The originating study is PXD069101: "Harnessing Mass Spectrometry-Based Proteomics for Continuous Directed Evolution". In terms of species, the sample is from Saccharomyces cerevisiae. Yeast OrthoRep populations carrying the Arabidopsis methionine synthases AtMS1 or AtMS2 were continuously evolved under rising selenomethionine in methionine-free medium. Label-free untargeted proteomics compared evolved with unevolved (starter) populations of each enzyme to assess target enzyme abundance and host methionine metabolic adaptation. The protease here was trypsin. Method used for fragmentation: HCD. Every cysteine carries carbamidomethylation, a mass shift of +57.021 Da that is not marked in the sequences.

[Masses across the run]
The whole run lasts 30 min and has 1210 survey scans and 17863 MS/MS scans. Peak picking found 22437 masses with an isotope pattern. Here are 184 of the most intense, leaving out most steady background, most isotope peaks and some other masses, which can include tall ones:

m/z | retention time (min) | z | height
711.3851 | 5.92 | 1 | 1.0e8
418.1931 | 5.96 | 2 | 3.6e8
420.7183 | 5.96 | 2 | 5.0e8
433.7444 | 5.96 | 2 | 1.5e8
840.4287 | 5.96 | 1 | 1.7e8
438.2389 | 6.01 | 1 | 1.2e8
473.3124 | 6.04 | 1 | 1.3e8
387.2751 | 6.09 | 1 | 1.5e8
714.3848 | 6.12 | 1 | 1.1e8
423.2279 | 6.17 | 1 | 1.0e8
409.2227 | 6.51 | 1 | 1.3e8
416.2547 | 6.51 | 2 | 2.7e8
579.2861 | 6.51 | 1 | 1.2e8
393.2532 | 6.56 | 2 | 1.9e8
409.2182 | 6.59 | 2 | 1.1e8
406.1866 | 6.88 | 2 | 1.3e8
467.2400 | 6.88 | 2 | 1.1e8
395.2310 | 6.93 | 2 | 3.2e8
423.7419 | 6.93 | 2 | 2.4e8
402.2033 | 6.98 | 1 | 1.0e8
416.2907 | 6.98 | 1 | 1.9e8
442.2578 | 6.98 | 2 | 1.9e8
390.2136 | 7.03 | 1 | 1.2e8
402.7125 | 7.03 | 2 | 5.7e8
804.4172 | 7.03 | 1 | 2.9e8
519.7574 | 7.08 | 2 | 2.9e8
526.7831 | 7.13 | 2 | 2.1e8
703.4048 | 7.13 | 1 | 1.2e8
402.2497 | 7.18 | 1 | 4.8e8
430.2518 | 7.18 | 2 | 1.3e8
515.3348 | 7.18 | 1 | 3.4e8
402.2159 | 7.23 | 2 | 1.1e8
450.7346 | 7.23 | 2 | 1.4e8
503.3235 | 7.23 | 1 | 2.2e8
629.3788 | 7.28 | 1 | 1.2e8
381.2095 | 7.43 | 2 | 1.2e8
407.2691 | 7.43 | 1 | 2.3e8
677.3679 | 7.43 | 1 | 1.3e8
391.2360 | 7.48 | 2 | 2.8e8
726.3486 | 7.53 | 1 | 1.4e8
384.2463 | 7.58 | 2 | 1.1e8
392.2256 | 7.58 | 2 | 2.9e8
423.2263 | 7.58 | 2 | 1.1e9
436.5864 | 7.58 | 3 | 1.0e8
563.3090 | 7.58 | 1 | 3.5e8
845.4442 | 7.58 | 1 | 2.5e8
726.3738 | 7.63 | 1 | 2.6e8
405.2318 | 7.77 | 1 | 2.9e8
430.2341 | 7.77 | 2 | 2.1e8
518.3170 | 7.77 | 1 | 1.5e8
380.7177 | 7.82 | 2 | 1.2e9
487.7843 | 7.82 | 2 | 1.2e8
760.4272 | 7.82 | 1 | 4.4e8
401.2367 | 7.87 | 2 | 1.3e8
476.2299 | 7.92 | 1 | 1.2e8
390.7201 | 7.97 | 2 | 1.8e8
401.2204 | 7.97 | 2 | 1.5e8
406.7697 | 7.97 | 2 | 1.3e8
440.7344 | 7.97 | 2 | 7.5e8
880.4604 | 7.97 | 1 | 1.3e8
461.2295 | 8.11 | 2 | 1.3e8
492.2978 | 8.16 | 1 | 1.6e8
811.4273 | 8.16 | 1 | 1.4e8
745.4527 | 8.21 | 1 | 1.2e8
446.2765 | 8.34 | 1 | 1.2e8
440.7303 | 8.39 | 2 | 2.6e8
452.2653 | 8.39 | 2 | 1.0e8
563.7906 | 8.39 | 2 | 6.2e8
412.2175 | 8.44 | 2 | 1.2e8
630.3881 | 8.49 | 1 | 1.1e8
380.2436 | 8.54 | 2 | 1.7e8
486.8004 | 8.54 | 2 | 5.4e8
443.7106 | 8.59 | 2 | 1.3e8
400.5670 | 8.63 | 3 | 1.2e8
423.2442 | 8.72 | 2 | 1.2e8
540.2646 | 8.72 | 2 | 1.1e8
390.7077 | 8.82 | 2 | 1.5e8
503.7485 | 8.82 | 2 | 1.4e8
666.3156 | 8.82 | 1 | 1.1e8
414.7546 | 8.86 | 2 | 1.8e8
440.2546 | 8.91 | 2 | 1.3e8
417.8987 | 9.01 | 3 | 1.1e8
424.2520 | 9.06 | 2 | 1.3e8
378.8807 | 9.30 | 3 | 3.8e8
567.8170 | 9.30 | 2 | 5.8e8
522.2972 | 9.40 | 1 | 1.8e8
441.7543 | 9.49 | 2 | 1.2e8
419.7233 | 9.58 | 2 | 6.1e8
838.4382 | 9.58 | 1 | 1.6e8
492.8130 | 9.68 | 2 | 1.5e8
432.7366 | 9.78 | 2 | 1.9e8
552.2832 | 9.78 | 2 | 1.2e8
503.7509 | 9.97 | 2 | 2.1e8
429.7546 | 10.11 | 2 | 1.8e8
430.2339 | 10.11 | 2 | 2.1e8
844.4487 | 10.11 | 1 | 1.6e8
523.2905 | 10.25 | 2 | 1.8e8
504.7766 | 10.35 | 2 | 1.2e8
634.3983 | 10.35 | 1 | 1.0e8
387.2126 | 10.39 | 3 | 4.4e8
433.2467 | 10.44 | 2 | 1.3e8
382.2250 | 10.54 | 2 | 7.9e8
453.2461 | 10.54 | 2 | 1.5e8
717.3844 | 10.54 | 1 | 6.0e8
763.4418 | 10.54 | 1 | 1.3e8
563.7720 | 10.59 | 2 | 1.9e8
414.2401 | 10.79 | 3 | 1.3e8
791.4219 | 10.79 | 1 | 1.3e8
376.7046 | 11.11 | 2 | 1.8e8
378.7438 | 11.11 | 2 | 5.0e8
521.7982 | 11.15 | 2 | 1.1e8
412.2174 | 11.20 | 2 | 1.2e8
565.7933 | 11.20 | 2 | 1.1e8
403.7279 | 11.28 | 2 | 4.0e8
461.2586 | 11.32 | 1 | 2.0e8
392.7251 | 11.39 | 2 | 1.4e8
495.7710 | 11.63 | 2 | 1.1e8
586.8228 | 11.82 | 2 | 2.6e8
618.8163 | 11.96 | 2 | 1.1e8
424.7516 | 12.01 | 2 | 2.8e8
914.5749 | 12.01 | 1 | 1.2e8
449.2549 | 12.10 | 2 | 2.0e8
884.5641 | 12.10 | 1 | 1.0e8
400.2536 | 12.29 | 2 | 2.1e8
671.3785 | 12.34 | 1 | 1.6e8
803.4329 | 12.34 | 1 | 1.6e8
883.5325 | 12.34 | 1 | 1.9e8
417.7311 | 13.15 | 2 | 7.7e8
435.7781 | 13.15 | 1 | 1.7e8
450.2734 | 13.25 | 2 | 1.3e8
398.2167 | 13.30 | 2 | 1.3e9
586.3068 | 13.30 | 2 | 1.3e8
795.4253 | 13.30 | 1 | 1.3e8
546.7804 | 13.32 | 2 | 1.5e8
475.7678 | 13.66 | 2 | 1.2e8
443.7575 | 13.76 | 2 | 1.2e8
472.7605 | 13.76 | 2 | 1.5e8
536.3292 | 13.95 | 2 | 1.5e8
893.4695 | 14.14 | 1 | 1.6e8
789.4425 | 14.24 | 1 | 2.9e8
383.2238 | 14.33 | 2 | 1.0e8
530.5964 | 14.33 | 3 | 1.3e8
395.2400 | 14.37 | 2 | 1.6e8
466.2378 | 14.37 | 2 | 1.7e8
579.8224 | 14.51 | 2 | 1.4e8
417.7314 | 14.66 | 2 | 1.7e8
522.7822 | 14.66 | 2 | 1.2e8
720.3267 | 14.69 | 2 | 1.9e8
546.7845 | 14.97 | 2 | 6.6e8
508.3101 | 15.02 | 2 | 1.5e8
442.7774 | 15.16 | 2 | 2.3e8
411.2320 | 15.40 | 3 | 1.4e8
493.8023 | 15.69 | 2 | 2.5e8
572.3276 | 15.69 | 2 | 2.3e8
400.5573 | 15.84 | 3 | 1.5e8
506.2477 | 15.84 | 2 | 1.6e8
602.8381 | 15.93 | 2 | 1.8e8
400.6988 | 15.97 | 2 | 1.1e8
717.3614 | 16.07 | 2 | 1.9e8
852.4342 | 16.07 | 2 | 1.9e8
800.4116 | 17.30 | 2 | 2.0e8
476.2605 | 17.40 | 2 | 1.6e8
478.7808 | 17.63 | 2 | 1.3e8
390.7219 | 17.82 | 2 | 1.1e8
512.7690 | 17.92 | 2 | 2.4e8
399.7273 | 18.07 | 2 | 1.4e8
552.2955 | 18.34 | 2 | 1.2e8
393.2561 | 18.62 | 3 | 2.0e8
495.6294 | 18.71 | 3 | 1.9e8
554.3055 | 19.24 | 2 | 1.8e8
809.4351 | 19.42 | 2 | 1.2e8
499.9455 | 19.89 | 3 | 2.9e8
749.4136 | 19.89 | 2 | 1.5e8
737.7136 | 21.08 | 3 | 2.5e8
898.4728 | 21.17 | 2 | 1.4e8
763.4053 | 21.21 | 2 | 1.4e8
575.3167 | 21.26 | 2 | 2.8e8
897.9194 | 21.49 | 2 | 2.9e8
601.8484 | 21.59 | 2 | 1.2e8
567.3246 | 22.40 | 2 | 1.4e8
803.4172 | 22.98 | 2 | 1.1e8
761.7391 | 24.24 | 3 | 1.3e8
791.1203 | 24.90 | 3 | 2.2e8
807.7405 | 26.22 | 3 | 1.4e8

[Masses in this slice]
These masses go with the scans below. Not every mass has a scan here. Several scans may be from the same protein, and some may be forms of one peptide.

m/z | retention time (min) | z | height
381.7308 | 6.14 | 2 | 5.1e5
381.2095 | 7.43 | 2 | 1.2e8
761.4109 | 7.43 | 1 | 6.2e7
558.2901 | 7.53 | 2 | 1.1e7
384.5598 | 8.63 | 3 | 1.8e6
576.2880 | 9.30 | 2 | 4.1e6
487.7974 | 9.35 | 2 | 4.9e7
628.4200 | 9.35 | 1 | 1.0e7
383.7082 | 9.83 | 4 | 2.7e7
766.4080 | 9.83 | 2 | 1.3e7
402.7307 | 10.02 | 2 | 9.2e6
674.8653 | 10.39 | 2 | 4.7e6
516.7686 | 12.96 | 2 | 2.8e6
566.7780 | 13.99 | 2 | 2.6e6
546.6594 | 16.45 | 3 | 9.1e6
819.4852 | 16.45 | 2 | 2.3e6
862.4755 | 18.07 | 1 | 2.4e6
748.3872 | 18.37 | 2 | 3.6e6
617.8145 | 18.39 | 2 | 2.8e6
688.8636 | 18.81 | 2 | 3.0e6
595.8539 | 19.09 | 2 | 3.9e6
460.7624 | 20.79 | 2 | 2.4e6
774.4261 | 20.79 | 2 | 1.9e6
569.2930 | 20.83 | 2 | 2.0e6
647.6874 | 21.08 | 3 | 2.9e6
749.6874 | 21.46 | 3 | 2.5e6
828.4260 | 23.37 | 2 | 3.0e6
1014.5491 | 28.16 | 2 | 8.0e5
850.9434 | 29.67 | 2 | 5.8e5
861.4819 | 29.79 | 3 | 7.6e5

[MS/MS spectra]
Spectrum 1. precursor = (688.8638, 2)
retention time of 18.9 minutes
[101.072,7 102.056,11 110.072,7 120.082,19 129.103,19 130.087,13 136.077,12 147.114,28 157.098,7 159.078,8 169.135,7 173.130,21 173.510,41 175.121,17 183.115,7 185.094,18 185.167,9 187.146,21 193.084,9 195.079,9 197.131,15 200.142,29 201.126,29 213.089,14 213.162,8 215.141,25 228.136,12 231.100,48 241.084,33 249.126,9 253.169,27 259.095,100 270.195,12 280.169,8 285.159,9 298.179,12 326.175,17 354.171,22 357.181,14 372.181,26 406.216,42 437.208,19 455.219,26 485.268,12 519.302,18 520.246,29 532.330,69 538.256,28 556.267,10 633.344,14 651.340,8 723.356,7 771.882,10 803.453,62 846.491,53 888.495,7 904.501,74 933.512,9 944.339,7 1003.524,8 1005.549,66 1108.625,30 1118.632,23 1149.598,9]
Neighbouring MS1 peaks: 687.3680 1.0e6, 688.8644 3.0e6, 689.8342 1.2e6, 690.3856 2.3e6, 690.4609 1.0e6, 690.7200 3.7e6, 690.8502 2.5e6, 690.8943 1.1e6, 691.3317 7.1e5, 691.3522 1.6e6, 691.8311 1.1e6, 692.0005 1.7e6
Top hit: EELTTLGNICVK
How sure: confident
Protein: Probable kynurenine--oxoglutarate transaminase BNA3 (BNA3, P47039)
Fragment annotation: 102.056 = a1 | 129.103 = y1-18 | 130.087 = y1-17 | 147.114 = y1 | 187.146 = internal LT-28 | 197.131 = internal LT-18 | 200.142 = internal NI-28 | 215.141 = internal LT | 228.136 = internal NI | 231.100 = a2 | 241.084 = b2-18 | 259.095 = b2 | 285.159 = internal LGN | 354.171 = b3-18 | 372.181 = b3 | 406.216 = y3 | 455.219 = b4-18 | 519.302 = y4 | 556.267 = b5-18 | 633.344 = y5 | 803.453 = y7 | 904.501 = y8 | 1005.549 = y9 | 1118.632 = y10

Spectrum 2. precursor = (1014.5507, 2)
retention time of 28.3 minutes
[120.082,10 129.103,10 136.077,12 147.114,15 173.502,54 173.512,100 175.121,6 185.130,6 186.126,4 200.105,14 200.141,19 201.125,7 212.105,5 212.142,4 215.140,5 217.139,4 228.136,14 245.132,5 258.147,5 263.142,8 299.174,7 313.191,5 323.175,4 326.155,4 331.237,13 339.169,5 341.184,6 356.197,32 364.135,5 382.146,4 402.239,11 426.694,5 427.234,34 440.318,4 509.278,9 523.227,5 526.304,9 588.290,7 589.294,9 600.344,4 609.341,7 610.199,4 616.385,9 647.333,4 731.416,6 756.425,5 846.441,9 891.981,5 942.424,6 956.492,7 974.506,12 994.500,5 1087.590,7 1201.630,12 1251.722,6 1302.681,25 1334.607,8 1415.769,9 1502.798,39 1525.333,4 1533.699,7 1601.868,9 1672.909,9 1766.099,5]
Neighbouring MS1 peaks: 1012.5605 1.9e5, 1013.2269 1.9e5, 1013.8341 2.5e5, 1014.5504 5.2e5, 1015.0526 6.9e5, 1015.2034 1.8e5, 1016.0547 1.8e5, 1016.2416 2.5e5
Top hit: NIQAVSLTNLQDDWVAIK
How sure: confident
Protein: Myosin-5 (MYO5, Q04439)
Fragment annotation: 129.103 = y1-18 | 147.114 = y1 | 185.130 = internal AI | 200.105 = internal QA | 200.141 = a2 | 201.125 = internal SL | 215.140 = internal LT | 228.136 = b2 | 258.147 = internal AVS | 299.174 = internal QAV | 313.191 = internal IQA | 331.237 = y3 | 339.169 = b3-17 | 356.197 = b3 | 427.234 = b4 | 509.278 = b5-17 | 526.304 = b5 | 616.385 = y5 | 731.416 = y6 | 846.441 = y7 | 891.981 = y16-18(2+) | 956.492 = y8-18 | 974.506 = y8 | 1087.590 = y9 | 1201.630 = y10 | 1302.681 = y11 | 1415.769 = y12 | 1502.798 = y13 | 1601.868 = y14 | 1672.909 = y15

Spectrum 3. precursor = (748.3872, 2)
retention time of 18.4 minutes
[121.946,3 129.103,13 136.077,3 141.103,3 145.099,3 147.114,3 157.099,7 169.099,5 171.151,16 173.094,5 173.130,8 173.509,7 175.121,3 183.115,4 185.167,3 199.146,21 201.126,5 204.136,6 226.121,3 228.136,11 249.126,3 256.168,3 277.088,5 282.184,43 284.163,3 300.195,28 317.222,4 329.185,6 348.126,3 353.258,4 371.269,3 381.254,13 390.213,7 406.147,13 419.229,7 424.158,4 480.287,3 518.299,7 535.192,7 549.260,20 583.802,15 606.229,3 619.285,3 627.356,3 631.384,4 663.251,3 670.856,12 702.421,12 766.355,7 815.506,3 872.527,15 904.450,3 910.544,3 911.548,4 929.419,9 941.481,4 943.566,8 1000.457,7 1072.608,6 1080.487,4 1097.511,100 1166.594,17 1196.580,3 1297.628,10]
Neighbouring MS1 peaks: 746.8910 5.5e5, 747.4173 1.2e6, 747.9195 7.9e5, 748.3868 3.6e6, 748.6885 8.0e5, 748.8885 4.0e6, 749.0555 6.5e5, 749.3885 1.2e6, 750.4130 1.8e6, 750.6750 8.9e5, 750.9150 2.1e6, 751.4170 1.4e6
Top hit: EFM(+15.99)EAGIAIVSNAK
How sure: confident
Protein: Aspartate-semialdehyde dehydrogenase (HOM2, P13663)
Fragment annotation: 129.103 = y1-18 | 147.114 = y1 | 201.126 = y2-17 | 249.126 = a2 | 406.147 = b3-18 | 419.229 = y4 | 424.158 = b3 | 518.299 = y5 | 535.192 = b4-18 | 606.229 = b5-18 | 631.384 = y6 | 663.251 = b6-18 | 702.421 = y7 | 815.506 = y8 | 872.527 = y9 | 943.566 = y10 | 1072.608 = y11

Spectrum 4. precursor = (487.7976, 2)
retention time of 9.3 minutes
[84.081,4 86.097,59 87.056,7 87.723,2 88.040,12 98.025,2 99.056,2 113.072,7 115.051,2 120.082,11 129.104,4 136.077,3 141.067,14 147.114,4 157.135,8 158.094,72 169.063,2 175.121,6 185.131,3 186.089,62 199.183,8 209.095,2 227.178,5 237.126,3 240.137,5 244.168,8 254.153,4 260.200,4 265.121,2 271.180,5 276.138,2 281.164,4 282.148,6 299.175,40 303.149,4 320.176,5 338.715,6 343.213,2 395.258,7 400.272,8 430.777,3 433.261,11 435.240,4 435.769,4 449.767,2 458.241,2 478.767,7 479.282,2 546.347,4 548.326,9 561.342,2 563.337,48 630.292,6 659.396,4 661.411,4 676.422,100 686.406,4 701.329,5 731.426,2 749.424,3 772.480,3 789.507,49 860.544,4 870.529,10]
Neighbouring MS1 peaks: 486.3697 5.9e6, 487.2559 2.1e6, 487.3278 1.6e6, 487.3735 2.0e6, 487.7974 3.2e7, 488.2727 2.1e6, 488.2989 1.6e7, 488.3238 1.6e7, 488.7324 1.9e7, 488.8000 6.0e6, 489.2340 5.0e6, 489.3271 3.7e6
Top hit: NAILYRPK
How sure: confident
Protein: Serine hydroxymethyltransferase, cytosolic (SHM2, P37291)
Fragment annotation: 84.081 = imm K-17 | 86.097 = imm L/I | 87.056 = a1 | 129.104 = y1-18 | 136.077 = imm Y | 147.114 = y1 | 157.135 = internal AI-28 | 158.094 = a2 | 169.063 = b2-17 | 185.131 = internal AI | 186.089 = b2 | 199.183 = internal IL-28 | 227.178 = internal IL | 244.168 = y2 | 271.180 = a3 | 281.164 = b3-18 | 282.148 = b3-17 | 299.175 = b3 | 320.176 = internal YR | 338.715 = y5(2+) | 395.258 = y6(2+) | 400.272 = y3 | 430.777 = y7(2+) | 433.261 = internal LYR | 479.282 = prec-17(2+) | 546.347 = internal ILYR | 563.337 = y4 | 659.396 = y5-17 | 676.422 = y5 | 731.426 = b6 | 772.480 = y6-17 | 789.507 = y6 | 860.544 = y7

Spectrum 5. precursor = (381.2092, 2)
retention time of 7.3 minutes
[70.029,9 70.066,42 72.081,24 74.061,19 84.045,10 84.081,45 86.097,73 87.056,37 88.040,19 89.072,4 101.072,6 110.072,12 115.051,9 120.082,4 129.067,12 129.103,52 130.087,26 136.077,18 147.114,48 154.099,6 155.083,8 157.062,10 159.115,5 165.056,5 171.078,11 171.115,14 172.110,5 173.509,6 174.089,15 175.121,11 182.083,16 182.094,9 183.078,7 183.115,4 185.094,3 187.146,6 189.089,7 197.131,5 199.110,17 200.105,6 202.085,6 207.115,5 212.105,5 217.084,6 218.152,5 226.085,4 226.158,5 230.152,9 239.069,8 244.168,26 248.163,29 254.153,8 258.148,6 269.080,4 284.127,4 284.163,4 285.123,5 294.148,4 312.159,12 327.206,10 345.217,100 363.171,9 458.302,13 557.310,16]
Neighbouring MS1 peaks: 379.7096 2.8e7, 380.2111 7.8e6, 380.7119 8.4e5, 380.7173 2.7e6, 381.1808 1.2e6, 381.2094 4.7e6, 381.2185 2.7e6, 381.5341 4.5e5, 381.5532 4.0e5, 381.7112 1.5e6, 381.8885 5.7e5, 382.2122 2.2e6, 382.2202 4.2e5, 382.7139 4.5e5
Top hit: STDLTPK
How sure: confident
Protein: Exosome complex component MTR3 (MTR3, P48240)
Fragment annotation: 70.066 = imm P | 74.061 = imm T | 84.081 = imm K-17 | 86.097 = imm L/I | 88.040 = imm D | 129.103 = y1-18 | 130.087 = y1-17 | 147.114 = y1 | 171.078 = b2-18 | 189.089 = b2 | 226.158 = y2-18 | 244.168 = y2 | 327.206 = y3-18 | 345.217 = y3 | 458.302 = y4

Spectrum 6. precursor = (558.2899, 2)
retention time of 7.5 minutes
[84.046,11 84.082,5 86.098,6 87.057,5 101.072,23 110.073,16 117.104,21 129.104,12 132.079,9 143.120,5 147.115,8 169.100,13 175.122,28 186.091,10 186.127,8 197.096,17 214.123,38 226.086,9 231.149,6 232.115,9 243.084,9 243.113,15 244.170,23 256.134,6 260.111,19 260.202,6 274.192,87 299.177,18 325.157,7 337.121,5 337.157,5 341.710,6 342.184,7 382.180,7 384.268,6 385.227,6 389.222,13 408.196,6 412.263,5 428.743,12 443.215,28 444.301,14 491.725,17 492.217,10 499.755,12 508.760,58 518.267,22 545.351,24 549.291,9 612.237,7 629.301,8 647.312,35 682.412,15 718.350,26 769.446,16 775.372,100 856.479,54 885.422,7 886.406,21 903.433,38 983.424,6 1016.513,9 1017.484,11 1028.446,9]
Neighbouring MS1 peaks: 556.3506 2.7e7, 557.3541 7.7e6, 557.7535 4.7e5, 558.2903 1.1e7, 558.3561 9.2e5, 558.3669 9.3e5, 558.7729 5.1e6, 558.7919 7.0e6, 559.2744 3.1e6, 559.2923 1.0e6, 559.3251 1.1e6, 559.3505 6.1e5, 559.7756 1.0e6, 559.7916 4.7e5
Top hit: VCSSHTGLVR
How sure: confident
Protein: Small ribosomal subunit protein uS14B (RPS29B, P41058)
Fragment annotation: 86.098 = imm L/I | 110.073 = imm H | 175.122 = y1 | 232.115 = a2 | 260.111 = b2 | 274.192 = y2 | 341.710 = y6(2+) | 385.227 = y7(2+) | 428.743 = y8(2+) | 444.301 = y4 | 499.755 = y9-18(2+) | 508.760 = y9(2+) | 545.351 = y5 | 549.291 = prec-18(2+) | 682.412 = y6 | 769.446 = y7 | 856.479 = y8 | 1016.513 = y9
Looks chimeric with: VNQGAEEDVR [z=2] - 214.123 = b2 | 342.184 = b3 | 389.222 = y3 | 518.267 = y4 | 647.312 = y5 | 718.350 = y6 | 775.372 = y7 | 903.433 = y8 | 1017.484 = y9

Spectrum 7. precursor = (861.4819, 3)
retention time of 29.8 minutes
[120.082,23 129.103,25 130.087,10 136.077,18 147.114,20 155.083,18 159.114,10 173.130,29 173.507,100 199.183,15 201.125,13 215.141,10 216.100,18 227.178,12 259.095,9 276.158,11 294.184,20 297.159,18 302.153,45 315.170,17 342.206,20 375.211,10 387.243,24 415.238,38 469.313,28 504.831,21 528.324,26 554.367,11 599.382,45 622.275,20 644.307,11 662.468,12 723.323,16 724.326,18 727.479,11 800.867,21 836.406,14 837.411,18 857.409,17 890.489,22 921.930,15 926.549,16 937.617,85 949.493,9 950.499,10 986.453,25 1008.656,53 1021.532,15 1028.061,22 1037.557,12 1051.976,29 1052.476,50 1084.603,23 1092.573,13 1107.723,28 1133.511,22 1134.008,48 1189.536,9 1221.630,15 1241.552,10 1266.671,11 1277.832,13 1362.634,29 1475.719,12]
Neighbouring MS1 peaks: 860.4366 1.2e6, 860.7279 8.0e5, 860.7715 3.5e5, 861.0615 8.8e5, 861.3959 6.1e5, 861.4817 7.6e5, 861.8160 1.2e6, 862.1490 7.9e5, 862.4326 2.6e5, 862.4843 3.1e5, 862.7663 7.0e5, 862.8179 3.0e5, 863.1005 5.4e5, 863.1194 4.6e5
Top hit: not identified

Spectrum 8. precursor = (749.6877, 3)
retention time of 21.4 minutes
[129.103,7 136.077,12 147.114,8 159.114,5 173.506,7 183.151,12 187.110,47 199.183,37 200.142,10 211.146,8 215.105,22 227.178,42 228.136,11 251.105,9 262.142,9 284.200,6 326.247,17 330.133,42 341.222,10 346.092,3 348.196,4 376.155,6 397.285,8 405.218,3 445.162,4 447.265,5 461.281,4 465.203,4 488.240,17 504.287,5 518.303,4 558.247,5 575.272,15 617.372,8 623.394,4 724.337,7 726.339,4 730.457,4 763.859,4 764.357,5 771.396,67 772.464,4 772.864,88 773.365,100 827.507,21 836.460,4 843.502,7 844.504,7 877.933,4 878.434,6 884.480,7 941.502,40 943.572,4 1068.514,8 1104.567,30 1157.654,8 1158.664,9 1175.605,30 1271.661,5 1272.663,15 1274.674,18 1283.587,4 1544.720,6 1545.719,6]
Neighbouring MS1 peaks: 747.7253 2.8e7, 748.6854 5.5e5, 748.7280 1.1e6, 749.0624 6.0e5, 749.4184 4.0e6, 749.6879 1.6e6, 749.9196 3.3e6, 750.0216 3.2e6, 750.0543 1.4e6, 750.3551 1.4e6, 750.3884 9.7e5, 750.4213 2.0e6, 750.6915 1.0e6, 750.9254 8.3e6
Top hit: DVDYPIPPNHEMIFTTDDK
How sure: fairly confident
Protein: Pyruvate kinase 1 (CDC19, P00549)
Fragment annotation: 129.103 = y1-18 | 136.077 = imm Y | 147.114 = y1 | 187.110 = a2 | 215.105 = b2 | 262.142 = y2 | 330.133 = b3 | 376.155 = internal DYP | 465.203 = internal FTTD | 724.337 = y12(2+) | 726.339 = y6 | 763.859 = y13-18(2+) | 764.357 = y13-17(2+) | 772.864 = y13(2+) | 773.365 = y13(2+) 13C | 877.933 = y15(2+) | 878.434 = y15(2+) 13C | 1544.720 = y13 | 1545.719 = y13 13C

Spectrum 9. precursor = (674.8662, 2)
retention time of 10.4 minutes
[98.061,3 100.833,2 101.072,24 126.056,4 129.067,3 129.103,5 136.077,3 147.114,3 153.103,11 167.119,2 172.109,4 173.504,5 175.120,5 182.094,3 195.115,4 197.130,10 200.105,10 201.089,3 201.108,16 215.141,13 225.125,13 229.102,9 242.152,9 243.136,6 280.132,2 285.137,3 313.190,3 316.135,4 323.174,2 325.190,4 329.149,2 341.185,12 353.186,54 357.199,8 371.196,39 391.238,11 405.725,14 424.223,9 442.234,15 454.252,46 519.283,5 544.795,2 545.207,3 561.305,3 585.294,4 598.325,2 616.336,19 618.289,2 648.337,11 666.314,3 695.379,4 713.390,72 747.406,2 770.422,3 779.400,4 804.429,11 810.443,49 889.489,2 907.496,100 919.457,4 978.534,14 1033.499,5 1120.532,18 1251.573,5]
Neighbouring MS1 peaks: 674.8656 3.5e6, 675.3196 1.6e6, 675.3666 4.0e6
Top hit: ELQAPPPPPSSTK
How sure: confident
Protein: Sphingolipid long chain base-responsive protein LSP1 (LSP1, Q12230)
Fragment annotation: 101.072 = imm Q | 129.103 = y1-18 | 147.114 = y1 | 167.119 = internal PP-28 | 172.109 = internal QA-28 | 195.115 = internal PP | 200.105 = internal QA | 215.141 = a2 | 225.125 = b2-18 | 242.152 = internal LQ | 243.136 = b2 | 313.190 = internal LQA | 353.186 = b3-18 | 357.199 = y7(2+) | 371.196 = b3 | 405.725 = y8(2+) | 424.223 = b4-18 | 442.234 = b4 | 454.252 = y9(2+) | 519.283 = y5 | 544.795 = y11-18(2+) | 598.325 = y6-18 | 616.336 = y6 | 695.379 = y7-18 | 713.390 = y7 | 810.443 = y8 | 889.489 = y9-18 | 907.496 = y9 | 978.534 = y10

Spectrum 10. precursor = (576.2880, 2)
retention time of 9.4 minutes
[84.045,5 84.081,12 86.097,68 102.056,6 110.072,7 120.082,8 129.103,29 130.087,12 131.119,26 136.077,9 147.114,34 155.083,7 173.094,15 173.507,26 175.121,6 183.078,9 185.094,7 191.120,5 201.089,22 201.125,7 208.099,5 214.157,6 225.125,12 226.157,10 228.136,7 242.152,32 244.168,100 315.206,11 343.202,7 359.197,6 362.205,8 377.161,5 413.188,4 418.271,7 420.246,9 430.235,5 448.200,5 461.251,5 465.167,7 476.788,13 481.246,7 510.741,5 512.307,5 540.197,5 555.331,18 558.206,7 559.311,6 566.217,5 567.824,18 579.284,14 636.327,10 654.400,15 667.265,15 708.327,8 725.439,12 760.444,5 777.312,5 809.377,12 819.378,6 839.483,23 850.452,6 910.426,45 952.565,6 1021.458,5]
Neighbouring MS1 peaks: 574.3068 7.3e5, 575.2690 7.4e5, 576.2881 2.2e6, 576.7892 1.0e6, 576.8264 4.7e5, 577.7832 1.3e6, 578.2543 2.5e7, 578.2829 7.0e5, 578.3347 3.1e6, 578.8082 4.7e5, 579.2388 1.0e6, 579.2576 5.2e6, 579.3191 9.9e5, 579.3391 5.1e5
Top hit: IQTTEGYDPK
How sure: confident
Protein: DNA-directed RNA polymerase II subunit RPB11 (RPB11, P38902)
Fragment annotation: 84.045 = imm E-18 | 84.081 = imm K-17 | 86.097 = imm L/I | 102.056 = imm E | 129.103 = y1-18 | 130.087 = y1-17 | 136.077 = imm Y | 147.114 = y1 | 214.157 = a2 | 225.125 = b2-17 | 226.157 = y2-18 | 242.152 = b2 | 244.168 = y2 | 315.206 = a3 | 343.202 = b3 | 359.197 = y3 | 465.167 = internal EGYD | 510.741 = y9-18(2+) | 579.284 = y5 | 708.327 = y6 | 809.377 = y7 | 910.426 = y8 | 1021.458 = y9-17

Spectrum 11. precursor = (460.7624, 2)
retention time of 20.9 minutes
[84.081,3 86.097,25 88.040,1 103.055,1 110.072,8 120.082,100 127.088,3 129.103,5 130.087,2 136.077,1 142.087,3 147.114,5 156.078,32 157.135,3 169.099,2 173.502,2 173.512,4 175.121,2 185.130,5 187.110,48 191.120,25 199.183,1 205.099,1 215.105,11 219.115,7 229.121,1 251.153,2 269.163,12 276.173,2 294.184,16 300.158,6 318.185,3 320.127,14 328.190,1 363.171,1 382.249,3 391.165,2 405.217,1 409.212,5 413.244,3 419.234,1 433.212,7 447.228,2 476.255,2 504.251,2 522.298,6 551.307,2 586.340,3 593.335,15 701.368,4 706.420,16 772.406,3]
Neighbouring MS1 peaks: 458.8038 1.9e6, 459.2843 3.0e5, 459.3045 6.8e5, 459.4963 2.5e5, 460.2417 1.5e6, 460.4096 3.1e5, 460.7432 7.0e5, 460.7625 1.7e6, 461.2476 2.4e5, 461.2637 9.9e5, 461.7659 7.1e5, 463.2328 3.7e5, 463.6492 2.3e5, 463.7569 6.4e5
Top hit: DVIALDFK
How sure: confident
Protein: Protein FMP52, mitochondrial (FMP52, P40008)
Fragment annotation: 84.081 = imm K-17 | 86.097 = imm L/I | 88.040 = a1 | 120.082 = imm F | 129.103 = y1-18 | 130.087 = y1-17 | 147.114 = y1 | 157.135 = internal IA-28 | 185.130 = internal IA | 187.110 = a2 | 215.105 = b2 | 229.121 = internal LD | 276.173 = y2-18 | 294.184 = y2 | 300.158 = internal ALD | 328.190 = b3 | 409.212 = y3 | 413.244 = internal IALD | 447.228 = internal ALDF | 522.298 = y4 | 593.335 = y5 | 706.420 = y6

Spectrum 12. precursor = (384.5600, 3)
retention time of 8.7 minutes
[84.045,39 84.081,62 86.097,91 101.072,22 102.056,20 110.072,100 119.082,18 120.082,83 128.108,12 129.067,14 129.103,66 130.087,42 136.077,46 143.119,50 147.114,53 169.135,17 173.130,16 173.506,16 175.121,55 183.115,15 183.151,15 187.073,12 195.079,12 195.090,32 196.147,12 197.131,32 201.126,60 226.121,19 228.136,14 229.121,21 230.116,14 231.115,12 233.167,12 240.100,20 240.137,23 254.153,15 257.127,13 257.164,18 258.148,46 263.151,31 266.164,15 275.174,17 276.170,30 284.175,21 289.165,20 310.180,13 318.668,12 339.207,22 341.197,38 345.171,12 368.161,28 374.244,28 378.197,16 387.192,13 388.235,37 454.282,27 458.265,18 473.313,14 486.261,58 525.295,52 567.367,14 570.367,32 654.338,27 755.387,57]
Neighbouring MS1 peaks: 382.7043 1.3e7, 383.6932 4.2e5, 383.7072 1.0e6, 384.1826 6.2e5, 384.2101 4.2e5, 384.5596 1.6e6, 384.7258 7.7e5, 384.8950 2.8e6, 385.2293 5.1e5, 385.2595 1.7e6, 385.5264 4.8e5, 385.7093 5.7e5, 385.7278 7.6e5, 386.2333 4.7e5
Top hit: VTQQQLIGHK
How sure: confident
Protein: Ribosome biogenesis protein YTM1 (YTM1, Q12024)
Fragment annotation: 84.045 = imm Q-17 | 84.081 = imm K-17 | 86.097 = imm L/I | 101.072 = imm Q | 110.072 = imm H | 129.103 = y1-18 | 130.087 = y1-17 | 147.114 = y1 | 173.130 = a2 | 183.115 = b2-18 | 201.126 = b2 | 266.164 = y2-18 | 284.175 = y2 | 341.197 = y3 | 454.282 = y4 | 567.367 = y5
Looks chimeric with: VEGITEHVNR [z=3] - 175.121 = y1 | 229.121 = b2 | 289.165 = y2 | 388.235 = y3 | 525.295 = y4 | 654.338 = y5 | 755.387 = y6

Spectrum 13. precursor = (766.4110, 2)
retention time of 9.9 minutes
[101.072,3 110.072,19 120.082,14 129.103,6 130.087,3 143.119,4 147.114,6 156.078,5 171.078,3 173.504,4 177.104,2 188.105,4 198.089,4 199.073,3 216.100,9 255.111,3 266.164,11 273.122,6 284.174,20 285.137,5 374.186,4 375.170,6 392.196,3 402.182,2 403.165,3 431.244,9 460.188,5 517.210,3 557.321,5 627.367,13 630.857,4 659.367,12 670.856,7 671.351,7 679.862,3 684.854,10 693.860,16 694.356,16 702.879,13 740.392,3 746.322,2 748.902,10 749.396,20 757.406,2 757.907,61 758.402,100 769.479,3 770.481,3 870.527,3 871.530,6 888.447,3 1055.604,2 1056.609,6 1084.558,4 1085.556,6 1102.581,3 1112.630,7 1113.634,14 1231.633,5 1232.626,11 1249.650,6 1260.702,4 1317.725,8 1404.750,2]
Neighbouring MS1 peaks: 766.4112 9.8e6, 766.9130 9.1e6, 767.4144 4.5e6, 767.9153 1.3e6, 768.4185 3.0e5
Top hit: QSGFGGQTK(+14.02)PVFHK
How sure: fairly confident
Protein: Large ribosomal subunit protein eL42A (RPL42A, P0CX27)
Fragment annotation: 101.072 = a1 | 110.072 = imm H | 120.082 = imm F | 129.103 = y1-18 | 130.087 = y1-17 | 147.114 = y1 | 188.105 = a2 | 198.089 = b2-18 | 199.073 = b2-17 | 216.100 = b2 | 255.111 = b3-18 | 266.164 = y2-18 | 273.122 = b3 | 284.174 = y2 | 402.182 = b4-18 | 403.165 = b4-17 | 431.244 = y3 | 460.188 = b5-17 | 517.210 = b6-17 | 627.367 = y5 | 746.322 = b8-17 | 757.406 = prec-18(2+) | 769.479 = y6 | 870.527 = y7 | 1055.604 = y9 | 1084.558 = b11-17 | 1112.630 = y10 | 1231.633 = b12-17

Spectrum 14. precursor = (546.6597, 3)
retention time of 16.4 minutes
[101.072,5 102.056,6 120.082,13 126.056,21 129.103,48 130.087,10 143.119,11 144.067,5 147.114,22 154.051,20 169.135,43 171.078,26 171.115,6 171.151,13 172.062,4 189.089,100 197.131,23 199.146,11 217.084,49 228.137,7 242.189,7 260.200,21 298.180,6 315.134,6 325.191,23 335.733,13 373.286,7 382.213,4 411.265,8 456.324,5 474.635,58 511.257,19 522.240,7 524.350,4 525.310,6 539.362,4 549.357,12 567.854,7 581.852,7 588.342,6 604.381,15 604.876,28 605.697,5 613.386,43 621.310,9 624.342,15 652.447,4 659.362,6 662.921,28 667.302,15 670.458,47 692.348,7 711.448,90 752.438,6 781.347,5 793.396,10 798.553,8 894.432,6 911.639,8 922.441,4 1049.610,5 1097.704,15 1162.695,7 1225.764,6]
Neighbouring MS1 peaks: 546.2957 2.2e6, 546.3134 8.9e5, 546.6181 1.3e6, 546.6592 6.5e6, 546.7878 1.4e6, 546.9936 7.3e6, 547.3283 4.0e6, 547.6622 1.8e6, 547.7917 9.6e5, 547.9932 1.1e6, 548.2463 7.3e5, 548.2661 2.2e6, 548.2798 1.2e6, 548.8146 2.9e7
Top hit: SEPVQGELKPTVILK
How sure: confident
Protein: Fatty acid synthase subunit beta (FAS1, P07149)
Fragment annotation: 101.072 = imm Q | 102.056 = imm E | 129.103 = y1-18 | 130.087 = y1-17 | 147.114 = y1 | 169.135 = internal PV-28 | 189.089 = a2 | 197.131 = internal PV | 217.084 = b2 | 228.137 = internal VQ | 242.189 = y2-18 | 260.200 = y2 | 298.180 = internal PTV | 315.134 = internal QGE | 325.191 = internal PVQ | 335.733 = y6(2+) | 373.286 = y3 | 382.213 = internal PVQG | 411.265 = internal PTVI | 456.324 = y8(2+) | 474.635 = y13(3+) | 511.257 = internal PVQGE | 524.350 = internal PTVIL | 549.357 = y10(2+) | 604.381 = y11-18(2+) | 604.876 = y11-17(2+) | 613.386 = y11(2+) | 624.342 = b12-18(2+) | 652.447 = y6-18 | 662.921 = y12(2+) | 670.458 = y6 | 711.448 = y13(2+) | 798.553 = y7 | 911.639 = y8 | 1097.704 = y10 | 1225.764 = y11

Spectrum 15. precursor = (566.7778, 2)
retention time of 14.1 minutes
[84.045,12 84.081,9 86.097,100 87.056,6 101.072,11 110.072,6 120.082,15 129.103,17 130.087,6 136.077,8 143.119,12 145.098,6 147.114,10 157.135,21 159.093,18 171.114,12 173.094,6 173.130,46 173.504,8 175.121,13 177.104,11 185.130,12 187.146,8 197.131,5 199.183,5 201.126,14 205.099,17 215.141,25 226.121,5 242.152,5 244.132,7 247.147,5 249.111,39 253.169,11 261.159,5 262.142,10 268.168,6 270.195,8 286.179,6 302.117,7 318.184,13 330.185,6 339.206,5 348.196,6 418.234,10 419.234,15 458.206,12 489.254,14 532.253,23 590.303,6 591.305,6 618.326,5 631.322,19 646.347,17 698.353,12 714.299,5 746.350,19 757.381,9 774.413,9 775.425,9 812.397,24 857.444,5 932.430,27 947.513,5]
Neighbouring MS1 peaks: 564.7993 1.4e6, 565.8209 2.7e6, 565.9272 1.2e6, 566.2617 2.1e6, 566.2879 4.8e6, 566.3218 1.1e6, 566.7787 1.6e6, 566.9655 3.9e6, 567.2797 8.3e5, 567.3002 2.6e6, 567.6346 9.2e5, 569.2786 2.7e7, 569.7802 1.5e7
Top hit: TVWDVGGQDR
How sure: confident
Protein: ADP-ribosylation factor 2 (ARF2, P19146) (or a close relative)
Fragment annotation: 84.045 = imm Q-17 | 101.072 = imm Q | 159.093 = imm W | 173.130 = a2 | 175.121 = y1 | 201.126 = b2 | 458.206 = y4-17 | 532.253 = y5 | 631.322 = y6 | 746.350 = y7 | 932.430 = y8

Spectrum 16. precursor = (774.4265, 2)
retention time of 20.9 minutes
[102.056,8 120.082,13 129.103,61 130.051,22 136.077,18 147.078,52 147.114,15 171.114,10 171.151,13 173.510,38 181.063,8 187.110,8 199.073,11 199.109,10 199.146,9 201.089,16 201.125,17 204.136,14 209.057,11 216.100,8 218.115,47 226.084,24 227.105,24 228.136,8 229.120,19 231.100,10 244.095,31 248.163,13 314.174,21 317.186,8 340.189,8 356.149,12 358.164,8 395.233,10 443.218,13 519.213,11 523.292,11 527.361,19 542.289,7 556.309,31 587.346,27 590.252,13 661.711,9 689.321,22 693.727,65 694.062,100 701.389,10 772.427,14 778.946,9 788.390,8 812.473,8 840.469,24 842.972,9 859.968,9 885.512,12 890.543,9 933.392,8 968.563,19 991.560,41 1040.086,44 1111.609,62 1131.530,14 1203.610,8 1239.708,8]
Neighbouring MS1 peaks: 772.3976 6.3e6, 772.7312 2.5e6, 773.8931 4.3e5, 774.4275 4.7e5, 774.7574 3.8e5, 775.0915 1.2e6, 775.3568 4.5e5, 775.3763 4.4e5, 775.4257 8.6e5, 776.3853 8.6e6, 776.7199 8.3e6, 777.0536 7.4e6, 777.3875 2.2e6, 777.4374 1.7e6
Top hit: VEEATQSLYPLIGK
How sure: leaning
Protein: Ketol-acid reductoisomerase, mitochondrial (ILV5, P06168), if the peptide is right
Fragment annotation: 102.056 = imm E | 129.103 = y1-18 | 136.077 = imm Y | 147.114 = y1 | 187.110 = y2-17 | 201.125 = a2 | 204.136 = y2 | 229.120 = b2 | 358.164 = b3 | 527.361 = y5 | 890.543 = y8

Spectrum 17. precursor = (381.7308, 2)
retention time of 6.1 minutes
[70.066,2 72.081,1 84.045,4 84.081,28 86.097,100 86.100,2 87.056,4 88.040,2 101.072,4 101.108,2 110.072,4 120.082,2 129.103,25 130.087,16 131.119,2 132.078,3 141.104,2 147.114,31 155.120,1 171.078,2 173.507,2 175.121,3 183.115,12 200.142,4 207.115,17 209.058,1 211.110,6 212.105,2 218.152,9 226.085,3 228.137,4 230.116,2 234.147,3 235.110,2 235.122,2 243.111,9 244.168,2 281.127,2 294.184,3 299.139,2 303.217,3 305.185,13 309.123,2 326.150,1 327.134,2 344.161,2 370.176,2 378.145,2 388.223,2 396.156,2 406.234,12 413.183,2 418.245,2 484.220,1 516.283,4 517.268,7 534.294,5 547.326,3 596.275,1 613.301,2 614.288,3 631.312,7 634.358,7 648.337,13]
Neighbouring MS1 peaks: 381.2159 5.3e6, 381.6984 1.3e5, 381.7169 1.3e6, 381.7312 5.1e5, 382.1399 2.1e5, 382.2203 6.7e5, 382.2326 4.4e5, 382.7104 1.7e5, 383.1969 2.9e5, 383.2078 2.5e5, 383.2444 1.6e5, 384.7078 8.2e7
Top hit: not identified

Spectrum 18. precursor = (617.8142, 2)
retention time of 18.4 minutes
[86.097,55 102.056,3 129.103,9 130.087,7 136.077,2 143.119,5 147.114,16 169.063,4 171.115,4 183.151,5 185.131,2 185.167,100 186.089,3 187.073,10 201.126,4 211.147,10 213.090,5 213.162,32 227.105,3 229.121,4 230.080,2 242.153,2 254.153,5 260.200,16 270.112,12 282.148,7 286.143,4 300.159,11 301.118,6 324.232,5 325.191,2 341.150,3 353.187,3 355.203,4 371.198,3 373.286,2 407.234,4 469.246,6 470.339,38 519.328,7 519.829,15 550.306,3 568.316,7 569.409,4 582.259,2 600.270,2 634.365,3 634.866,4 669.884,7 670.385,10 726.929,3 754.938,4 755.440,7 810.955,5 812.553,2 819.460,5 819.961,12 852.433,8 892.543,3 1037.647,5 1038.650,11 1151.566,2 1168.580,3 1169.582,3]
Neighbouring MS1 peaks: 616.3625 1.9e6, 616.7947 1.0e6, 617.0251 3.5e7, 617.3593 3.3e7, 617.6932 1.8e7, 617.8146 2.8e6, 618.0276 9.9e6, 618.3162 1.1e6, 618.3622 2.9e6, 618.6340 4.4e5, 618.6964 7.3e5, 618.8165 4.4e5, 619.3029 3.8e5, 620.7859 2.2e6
Top hit: DPGIPSNFPYK
How sure: confident
Protein: Nuclear GTP-binding protein NUG1 (NUG1, P40010)
Fragment annotation: 86.097 = imm L/I | 129.103 = y1-18 | 130.087 = y1-17 | 136.077 = imm Y | 147.114 = y1 | 213.090 = b2 | 270.112 = b3 | 407.234 = y3 | 852.433 = y7

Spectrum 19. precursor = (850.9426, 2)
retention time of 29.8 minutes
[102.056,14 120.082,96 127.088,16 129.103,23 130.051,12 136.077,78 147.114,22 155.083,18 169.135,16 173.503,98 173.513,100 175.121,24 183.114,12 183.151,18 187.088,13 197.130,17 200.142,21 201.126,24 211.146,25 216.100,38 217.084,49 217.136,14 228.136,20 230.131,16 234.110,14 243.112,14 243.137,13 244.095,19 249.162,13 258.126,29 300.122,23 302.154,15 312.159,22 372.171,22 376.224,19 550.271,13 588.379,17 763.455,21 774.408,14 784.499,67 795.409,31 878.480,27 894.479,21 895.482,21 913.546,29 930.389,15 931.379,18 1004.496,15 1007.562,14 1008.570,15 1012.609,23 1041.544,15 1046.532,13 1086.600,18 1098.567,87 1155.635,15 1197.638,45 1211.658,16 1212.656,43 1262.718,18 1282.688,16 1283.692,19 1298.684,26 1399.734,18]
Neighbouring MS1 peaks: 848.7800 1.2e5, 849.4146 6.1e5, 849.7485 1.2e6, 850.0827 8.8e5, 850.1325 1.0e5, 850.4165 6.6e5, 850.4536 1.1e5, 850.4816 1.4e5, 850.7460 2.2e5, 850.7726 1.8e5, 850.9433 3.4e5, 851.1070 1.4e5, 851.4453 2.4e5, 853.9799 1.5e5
Top hit: GPFTTVGYDLGGLFTR
How sure: confident
Protein: Uncharacterized vacuolar membrane protein YNL115C (YNL115C, P53925) (or a close relative)
Fragment annotation: 120.082 = imm F | 127.088 = a2 | 136.077 = imm Y | 155.083 = b2 | 175.121 = y1 | 228.136 = internal LGG | 302.154 = b3 | 763.455 = y7 | 878.480 = y8 | 1041.544 = y9 | 1098.567 = y10 | 1197.638 = y11 | 1298.684 = y12 | 1399.734 = y13

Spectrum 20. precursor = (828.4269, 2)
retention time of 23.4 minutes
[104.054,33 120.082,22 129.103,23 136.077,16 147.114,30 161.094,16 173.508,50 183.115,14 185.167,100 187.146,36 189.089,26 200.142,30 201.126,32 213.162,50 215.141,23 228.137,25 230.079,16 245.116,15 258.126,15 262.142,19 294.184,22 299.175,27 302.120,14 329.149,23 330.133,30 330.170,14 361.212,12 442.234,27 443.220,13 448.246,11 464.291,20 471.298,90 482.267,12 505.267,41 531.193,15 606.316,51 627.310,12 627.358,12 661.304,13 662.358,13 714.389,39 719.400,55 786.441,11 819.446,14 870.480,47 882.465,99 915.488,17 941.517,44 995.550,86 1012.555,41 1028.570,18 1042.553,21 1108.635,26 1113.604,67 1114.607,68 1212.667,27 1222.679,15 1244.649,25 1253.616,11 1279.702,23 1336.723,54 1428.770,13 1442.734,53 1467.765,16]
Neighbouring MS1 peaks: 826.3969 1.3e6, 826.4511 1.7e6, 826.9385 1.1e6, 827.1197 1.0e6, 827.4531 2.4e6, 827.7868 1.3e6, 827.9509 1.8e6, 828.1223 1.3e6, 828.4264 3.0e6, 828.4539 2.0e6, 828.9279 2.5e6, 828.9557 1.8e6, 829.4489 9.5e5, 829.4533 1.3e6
Top hit: STMGGNLLYLTGSVDK
How sure: confident
Protein: Eukaryotic peptide chain release factor GTP-binding subunit (SUP35, P05453)
Fragment annotation: 104.054 = imm M | 129.103 = y1-18 | 136.077 = imm Y | 147.114 = y1 | 161.094 = a2 | 189.089 = b2 | 245.116 = y2-17 | 262.142 = y2 | 302.120 = b3-18 | 361.212 = y3 | 448.246 = y4 | 505.267 = y5 | 531.193 = b6-17 | 606.316 = y6 | 661.304 = b7 | 719.400 = y7 | 882.465 = y8 | 995.550 = y9 | 1108.635 = y10 | 1222.679 = y11 | 1279.702 = y12 | 1336.723 = y13 | 1467.765 = y14

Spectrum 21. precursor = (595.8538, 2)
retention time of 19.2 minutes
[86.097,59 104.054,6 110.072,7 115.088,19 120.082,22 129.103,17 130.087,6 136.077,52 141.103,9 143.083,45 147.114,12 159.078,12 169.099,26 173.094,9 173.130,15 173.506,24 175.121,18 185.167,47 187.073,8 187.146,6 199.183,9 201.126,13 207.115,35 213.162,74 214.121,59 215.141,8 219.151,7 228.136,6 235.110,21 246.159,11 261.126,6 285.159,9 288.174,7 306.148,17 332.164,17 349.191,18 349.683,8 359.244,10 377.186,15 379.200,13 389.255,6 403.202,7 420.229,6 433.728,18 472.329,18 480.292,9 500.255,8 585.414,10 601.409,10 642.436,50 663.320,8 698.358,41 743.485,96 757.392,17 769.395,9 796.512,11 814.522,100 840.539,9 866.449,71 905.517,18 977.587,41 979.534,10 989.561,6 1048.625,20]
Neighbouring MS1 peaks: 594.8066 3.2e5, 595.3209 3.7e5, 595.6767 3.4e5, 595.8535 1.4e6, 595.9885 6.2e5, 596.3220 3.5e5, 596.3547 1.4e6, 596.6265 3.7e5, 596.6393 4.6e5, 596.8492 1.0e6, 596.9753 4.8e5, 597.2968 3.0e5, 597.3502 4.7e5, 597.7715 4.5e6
Top hit: AAAYATGLLIAR
How sure: confident
Protein: Large ribosomal subunit protein uL18 (RPL5, P26321)
Fragment annotation: 86.097 = imm L/I | 115.088 = a2 | 136.077 = imm Y | 143.083 = b2 | 159.078 = internal TG | 173.094 = internal AT | 175.121 = y1 | 207.115 = internal AY-28 | 214.121 = b3 | 235.110 = internal AY | 246.159 = y2 | 306.148 = internal AAY | 349.191 = a4 | 359.244 = y3 | 377.186 = b4 | 472.329 = y4 | 480.292 = y9-18(2+) | 585.414 = y5 | 642.436 = y6 | 743.485 = y7 | 796.512 = y8-18 | 814.522 = y8 | 977.587 = y9 | 1048.625 = y10

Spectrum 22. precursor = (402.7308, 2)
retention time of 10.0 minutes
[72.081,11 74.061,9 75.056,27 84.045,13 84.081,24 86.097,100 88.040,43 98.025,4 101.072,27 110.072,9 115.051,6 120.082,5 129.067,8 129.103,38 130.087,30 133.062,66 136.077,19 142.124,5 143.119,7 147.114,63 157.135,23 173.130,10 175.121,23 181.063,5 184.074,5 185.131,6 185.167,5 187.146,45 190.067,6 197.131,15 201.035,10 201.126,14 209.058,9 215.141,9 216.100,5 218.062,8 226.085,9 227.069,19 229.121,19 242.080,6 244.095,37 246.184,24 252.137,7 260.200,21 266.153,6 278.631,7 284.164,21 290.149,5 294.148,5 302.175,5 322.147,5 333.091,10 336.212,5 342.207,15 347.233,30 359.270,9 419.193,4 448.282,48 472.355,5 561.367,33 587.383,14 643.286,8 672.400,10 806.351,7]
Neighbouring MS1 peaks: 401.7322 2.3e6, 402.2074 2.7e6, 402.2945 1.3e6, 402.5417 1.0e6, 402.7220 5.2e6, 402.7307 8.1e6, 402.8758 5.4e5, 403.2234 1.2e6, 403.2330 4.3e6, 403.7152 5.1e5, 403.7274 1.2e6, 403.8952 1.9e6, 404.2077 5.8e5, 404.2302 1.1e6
Top hit: DQITSLK
How sure: confident
Protein: Import motor subunit, mitochondrial (SSC1, P0CS90)
Fragment annotation: 74.061 = imm T | 84.045 = imm Q-17 | 84.081 = imm K-17 | 86.097 = imm L/I | 88.040 = a1 | 101.072 = imm Q | 129.103 = y1-18 | 130.087 = y1-17 | 147.114 = y1 | 173.130 = internal SL-28 | 187.146 = internal IT-28 | 197.131 = internal IT-18 | 201.126 = internal SL | 215.141 = internal IT | 216.100 = a2 | 226.085 = b2-18 | 227.069 = b2-17 | 244.095 = b2 | 260.200 = y2 | 284.164 = internal ITS-18 | 302.175 = internal ITS | 336.212 = y6-18(2+) | 347.233 = y3 | 448.282 = y4 | 561.367 = y5 | 672.400 = y6-17

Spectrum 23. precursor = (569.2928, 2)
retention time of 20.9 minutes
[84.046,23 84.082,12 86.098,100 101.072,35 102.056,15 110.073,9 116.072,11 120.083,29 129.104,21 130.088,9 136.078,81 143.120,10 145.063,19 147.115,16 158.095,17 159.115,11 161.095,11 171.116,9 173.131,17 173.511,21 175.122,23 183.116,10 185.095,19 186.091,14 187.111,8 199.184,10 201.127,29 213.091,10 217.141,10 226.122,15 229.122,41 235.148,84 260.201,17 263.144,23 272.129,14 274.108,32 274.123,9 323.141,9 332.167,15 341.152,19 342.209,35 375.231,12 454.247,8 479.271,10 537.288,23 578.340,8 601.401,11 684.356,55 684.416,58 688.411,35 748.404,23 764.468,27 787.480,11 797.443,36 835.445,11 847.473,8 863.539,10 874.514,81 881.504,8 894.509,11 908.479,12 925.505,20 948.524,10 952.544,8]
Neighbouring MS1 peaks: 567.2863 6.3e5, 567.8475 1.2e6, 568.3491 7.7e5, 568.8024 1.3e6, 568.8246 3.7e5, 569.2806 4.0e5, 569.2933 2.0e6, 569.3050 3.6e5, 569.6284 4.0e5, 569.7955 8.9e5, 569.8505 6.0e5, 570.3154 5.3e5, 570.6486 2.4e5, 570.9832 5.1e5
Top hit: DPQLFSQFR
How sure: confident
Protein: Coatomer subunit gamma (SEC21, P32074)
Fragment annotation: 84.046 = imm Q-17 | 86.098 = imm L/I | 101.072 = imm Q | 120.083 = imm F | 158.095 = y1-17 | 175.122 = y1 | 185.095 = a2 | 213.091 = b2 | 323.141 = b3-18 | 341.152 = b3 | 454.247 = y7-18(2+) | 537.288 = y4 | 684.356 = y5 | 797.443 = y6 | 908.479 = y7-17 | 925.505 = y7

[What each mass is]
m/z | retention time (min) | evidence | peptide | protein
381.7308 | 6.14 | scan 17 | unknown | -
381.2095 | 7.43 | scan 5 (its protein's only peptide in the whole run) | STDLTPK | MTR3 (rests on one peptide)
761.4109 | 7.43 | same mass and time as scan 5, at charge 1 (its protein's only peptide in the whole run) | STDLTPK | MTR3 (rests on one peptide)
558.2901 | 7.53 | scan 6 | VCSSHTGLVR | RPS29B
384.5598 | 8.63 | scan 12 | VTQQQLIGHK | YTM1
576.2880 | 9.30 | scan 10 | IQTTEGYDPK | RPB11
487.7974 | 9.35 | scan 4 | NAILYRPK | SHM2
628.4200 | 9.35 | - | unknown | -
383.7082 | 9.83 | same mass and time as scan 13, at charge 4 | QSGFGGQTK(+14.02)PVFHK | RPL42A
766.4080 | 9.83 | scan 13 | QSGFGGQTK(+14.02)PVFHK | RPL42A
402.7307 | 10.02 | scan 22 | DQITSLK | SSC1
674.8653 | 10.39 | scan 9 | ELQAPPPPPSSTK | LSP1
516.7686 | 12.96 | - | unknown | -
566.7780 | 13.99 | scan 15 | TVWDVGGQDR | ARF2 (or a close relative)
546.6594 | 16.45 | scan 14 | SEPVQGELKPTVILK | FAS1
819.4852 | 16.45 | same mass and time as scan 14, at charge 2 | SEPVQGELKPTVILK | FAS1
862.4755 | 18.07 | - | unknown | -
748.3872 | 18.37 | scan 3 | EFM(+15.99)EAGIAIVSNAK | HOM2
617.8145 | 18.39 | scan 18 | DPGIPSNFPYK | NUG1
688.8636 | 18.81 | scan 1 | EELTTLGNICVK | BNA3
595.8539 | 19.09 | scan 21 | AAAYATGLLIAR | RPL5
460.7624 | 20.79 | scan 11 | DVIALDFK | FMP52
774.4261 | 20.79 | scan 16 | VEEATQSLYPLIGK (uncertain) | ILV5, if the peptide is right
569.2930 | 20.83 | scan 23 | DPQLFSQFR | SEC21
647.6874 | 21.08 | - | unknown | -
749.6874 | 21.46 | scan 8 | DVDYPIPPNHEMIFTTDDK | CDC19
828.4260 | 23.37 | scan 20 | STMGGNLLYLTGSVDK | SUP35
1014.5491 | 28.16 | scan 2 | NIQAVSLTNLQDDWVAIK | MYO5
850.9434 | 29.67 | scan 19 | GPFTTVGYDLGGLFTR | YNL115C (or a close relative)
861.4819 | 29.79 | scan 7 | unknown | -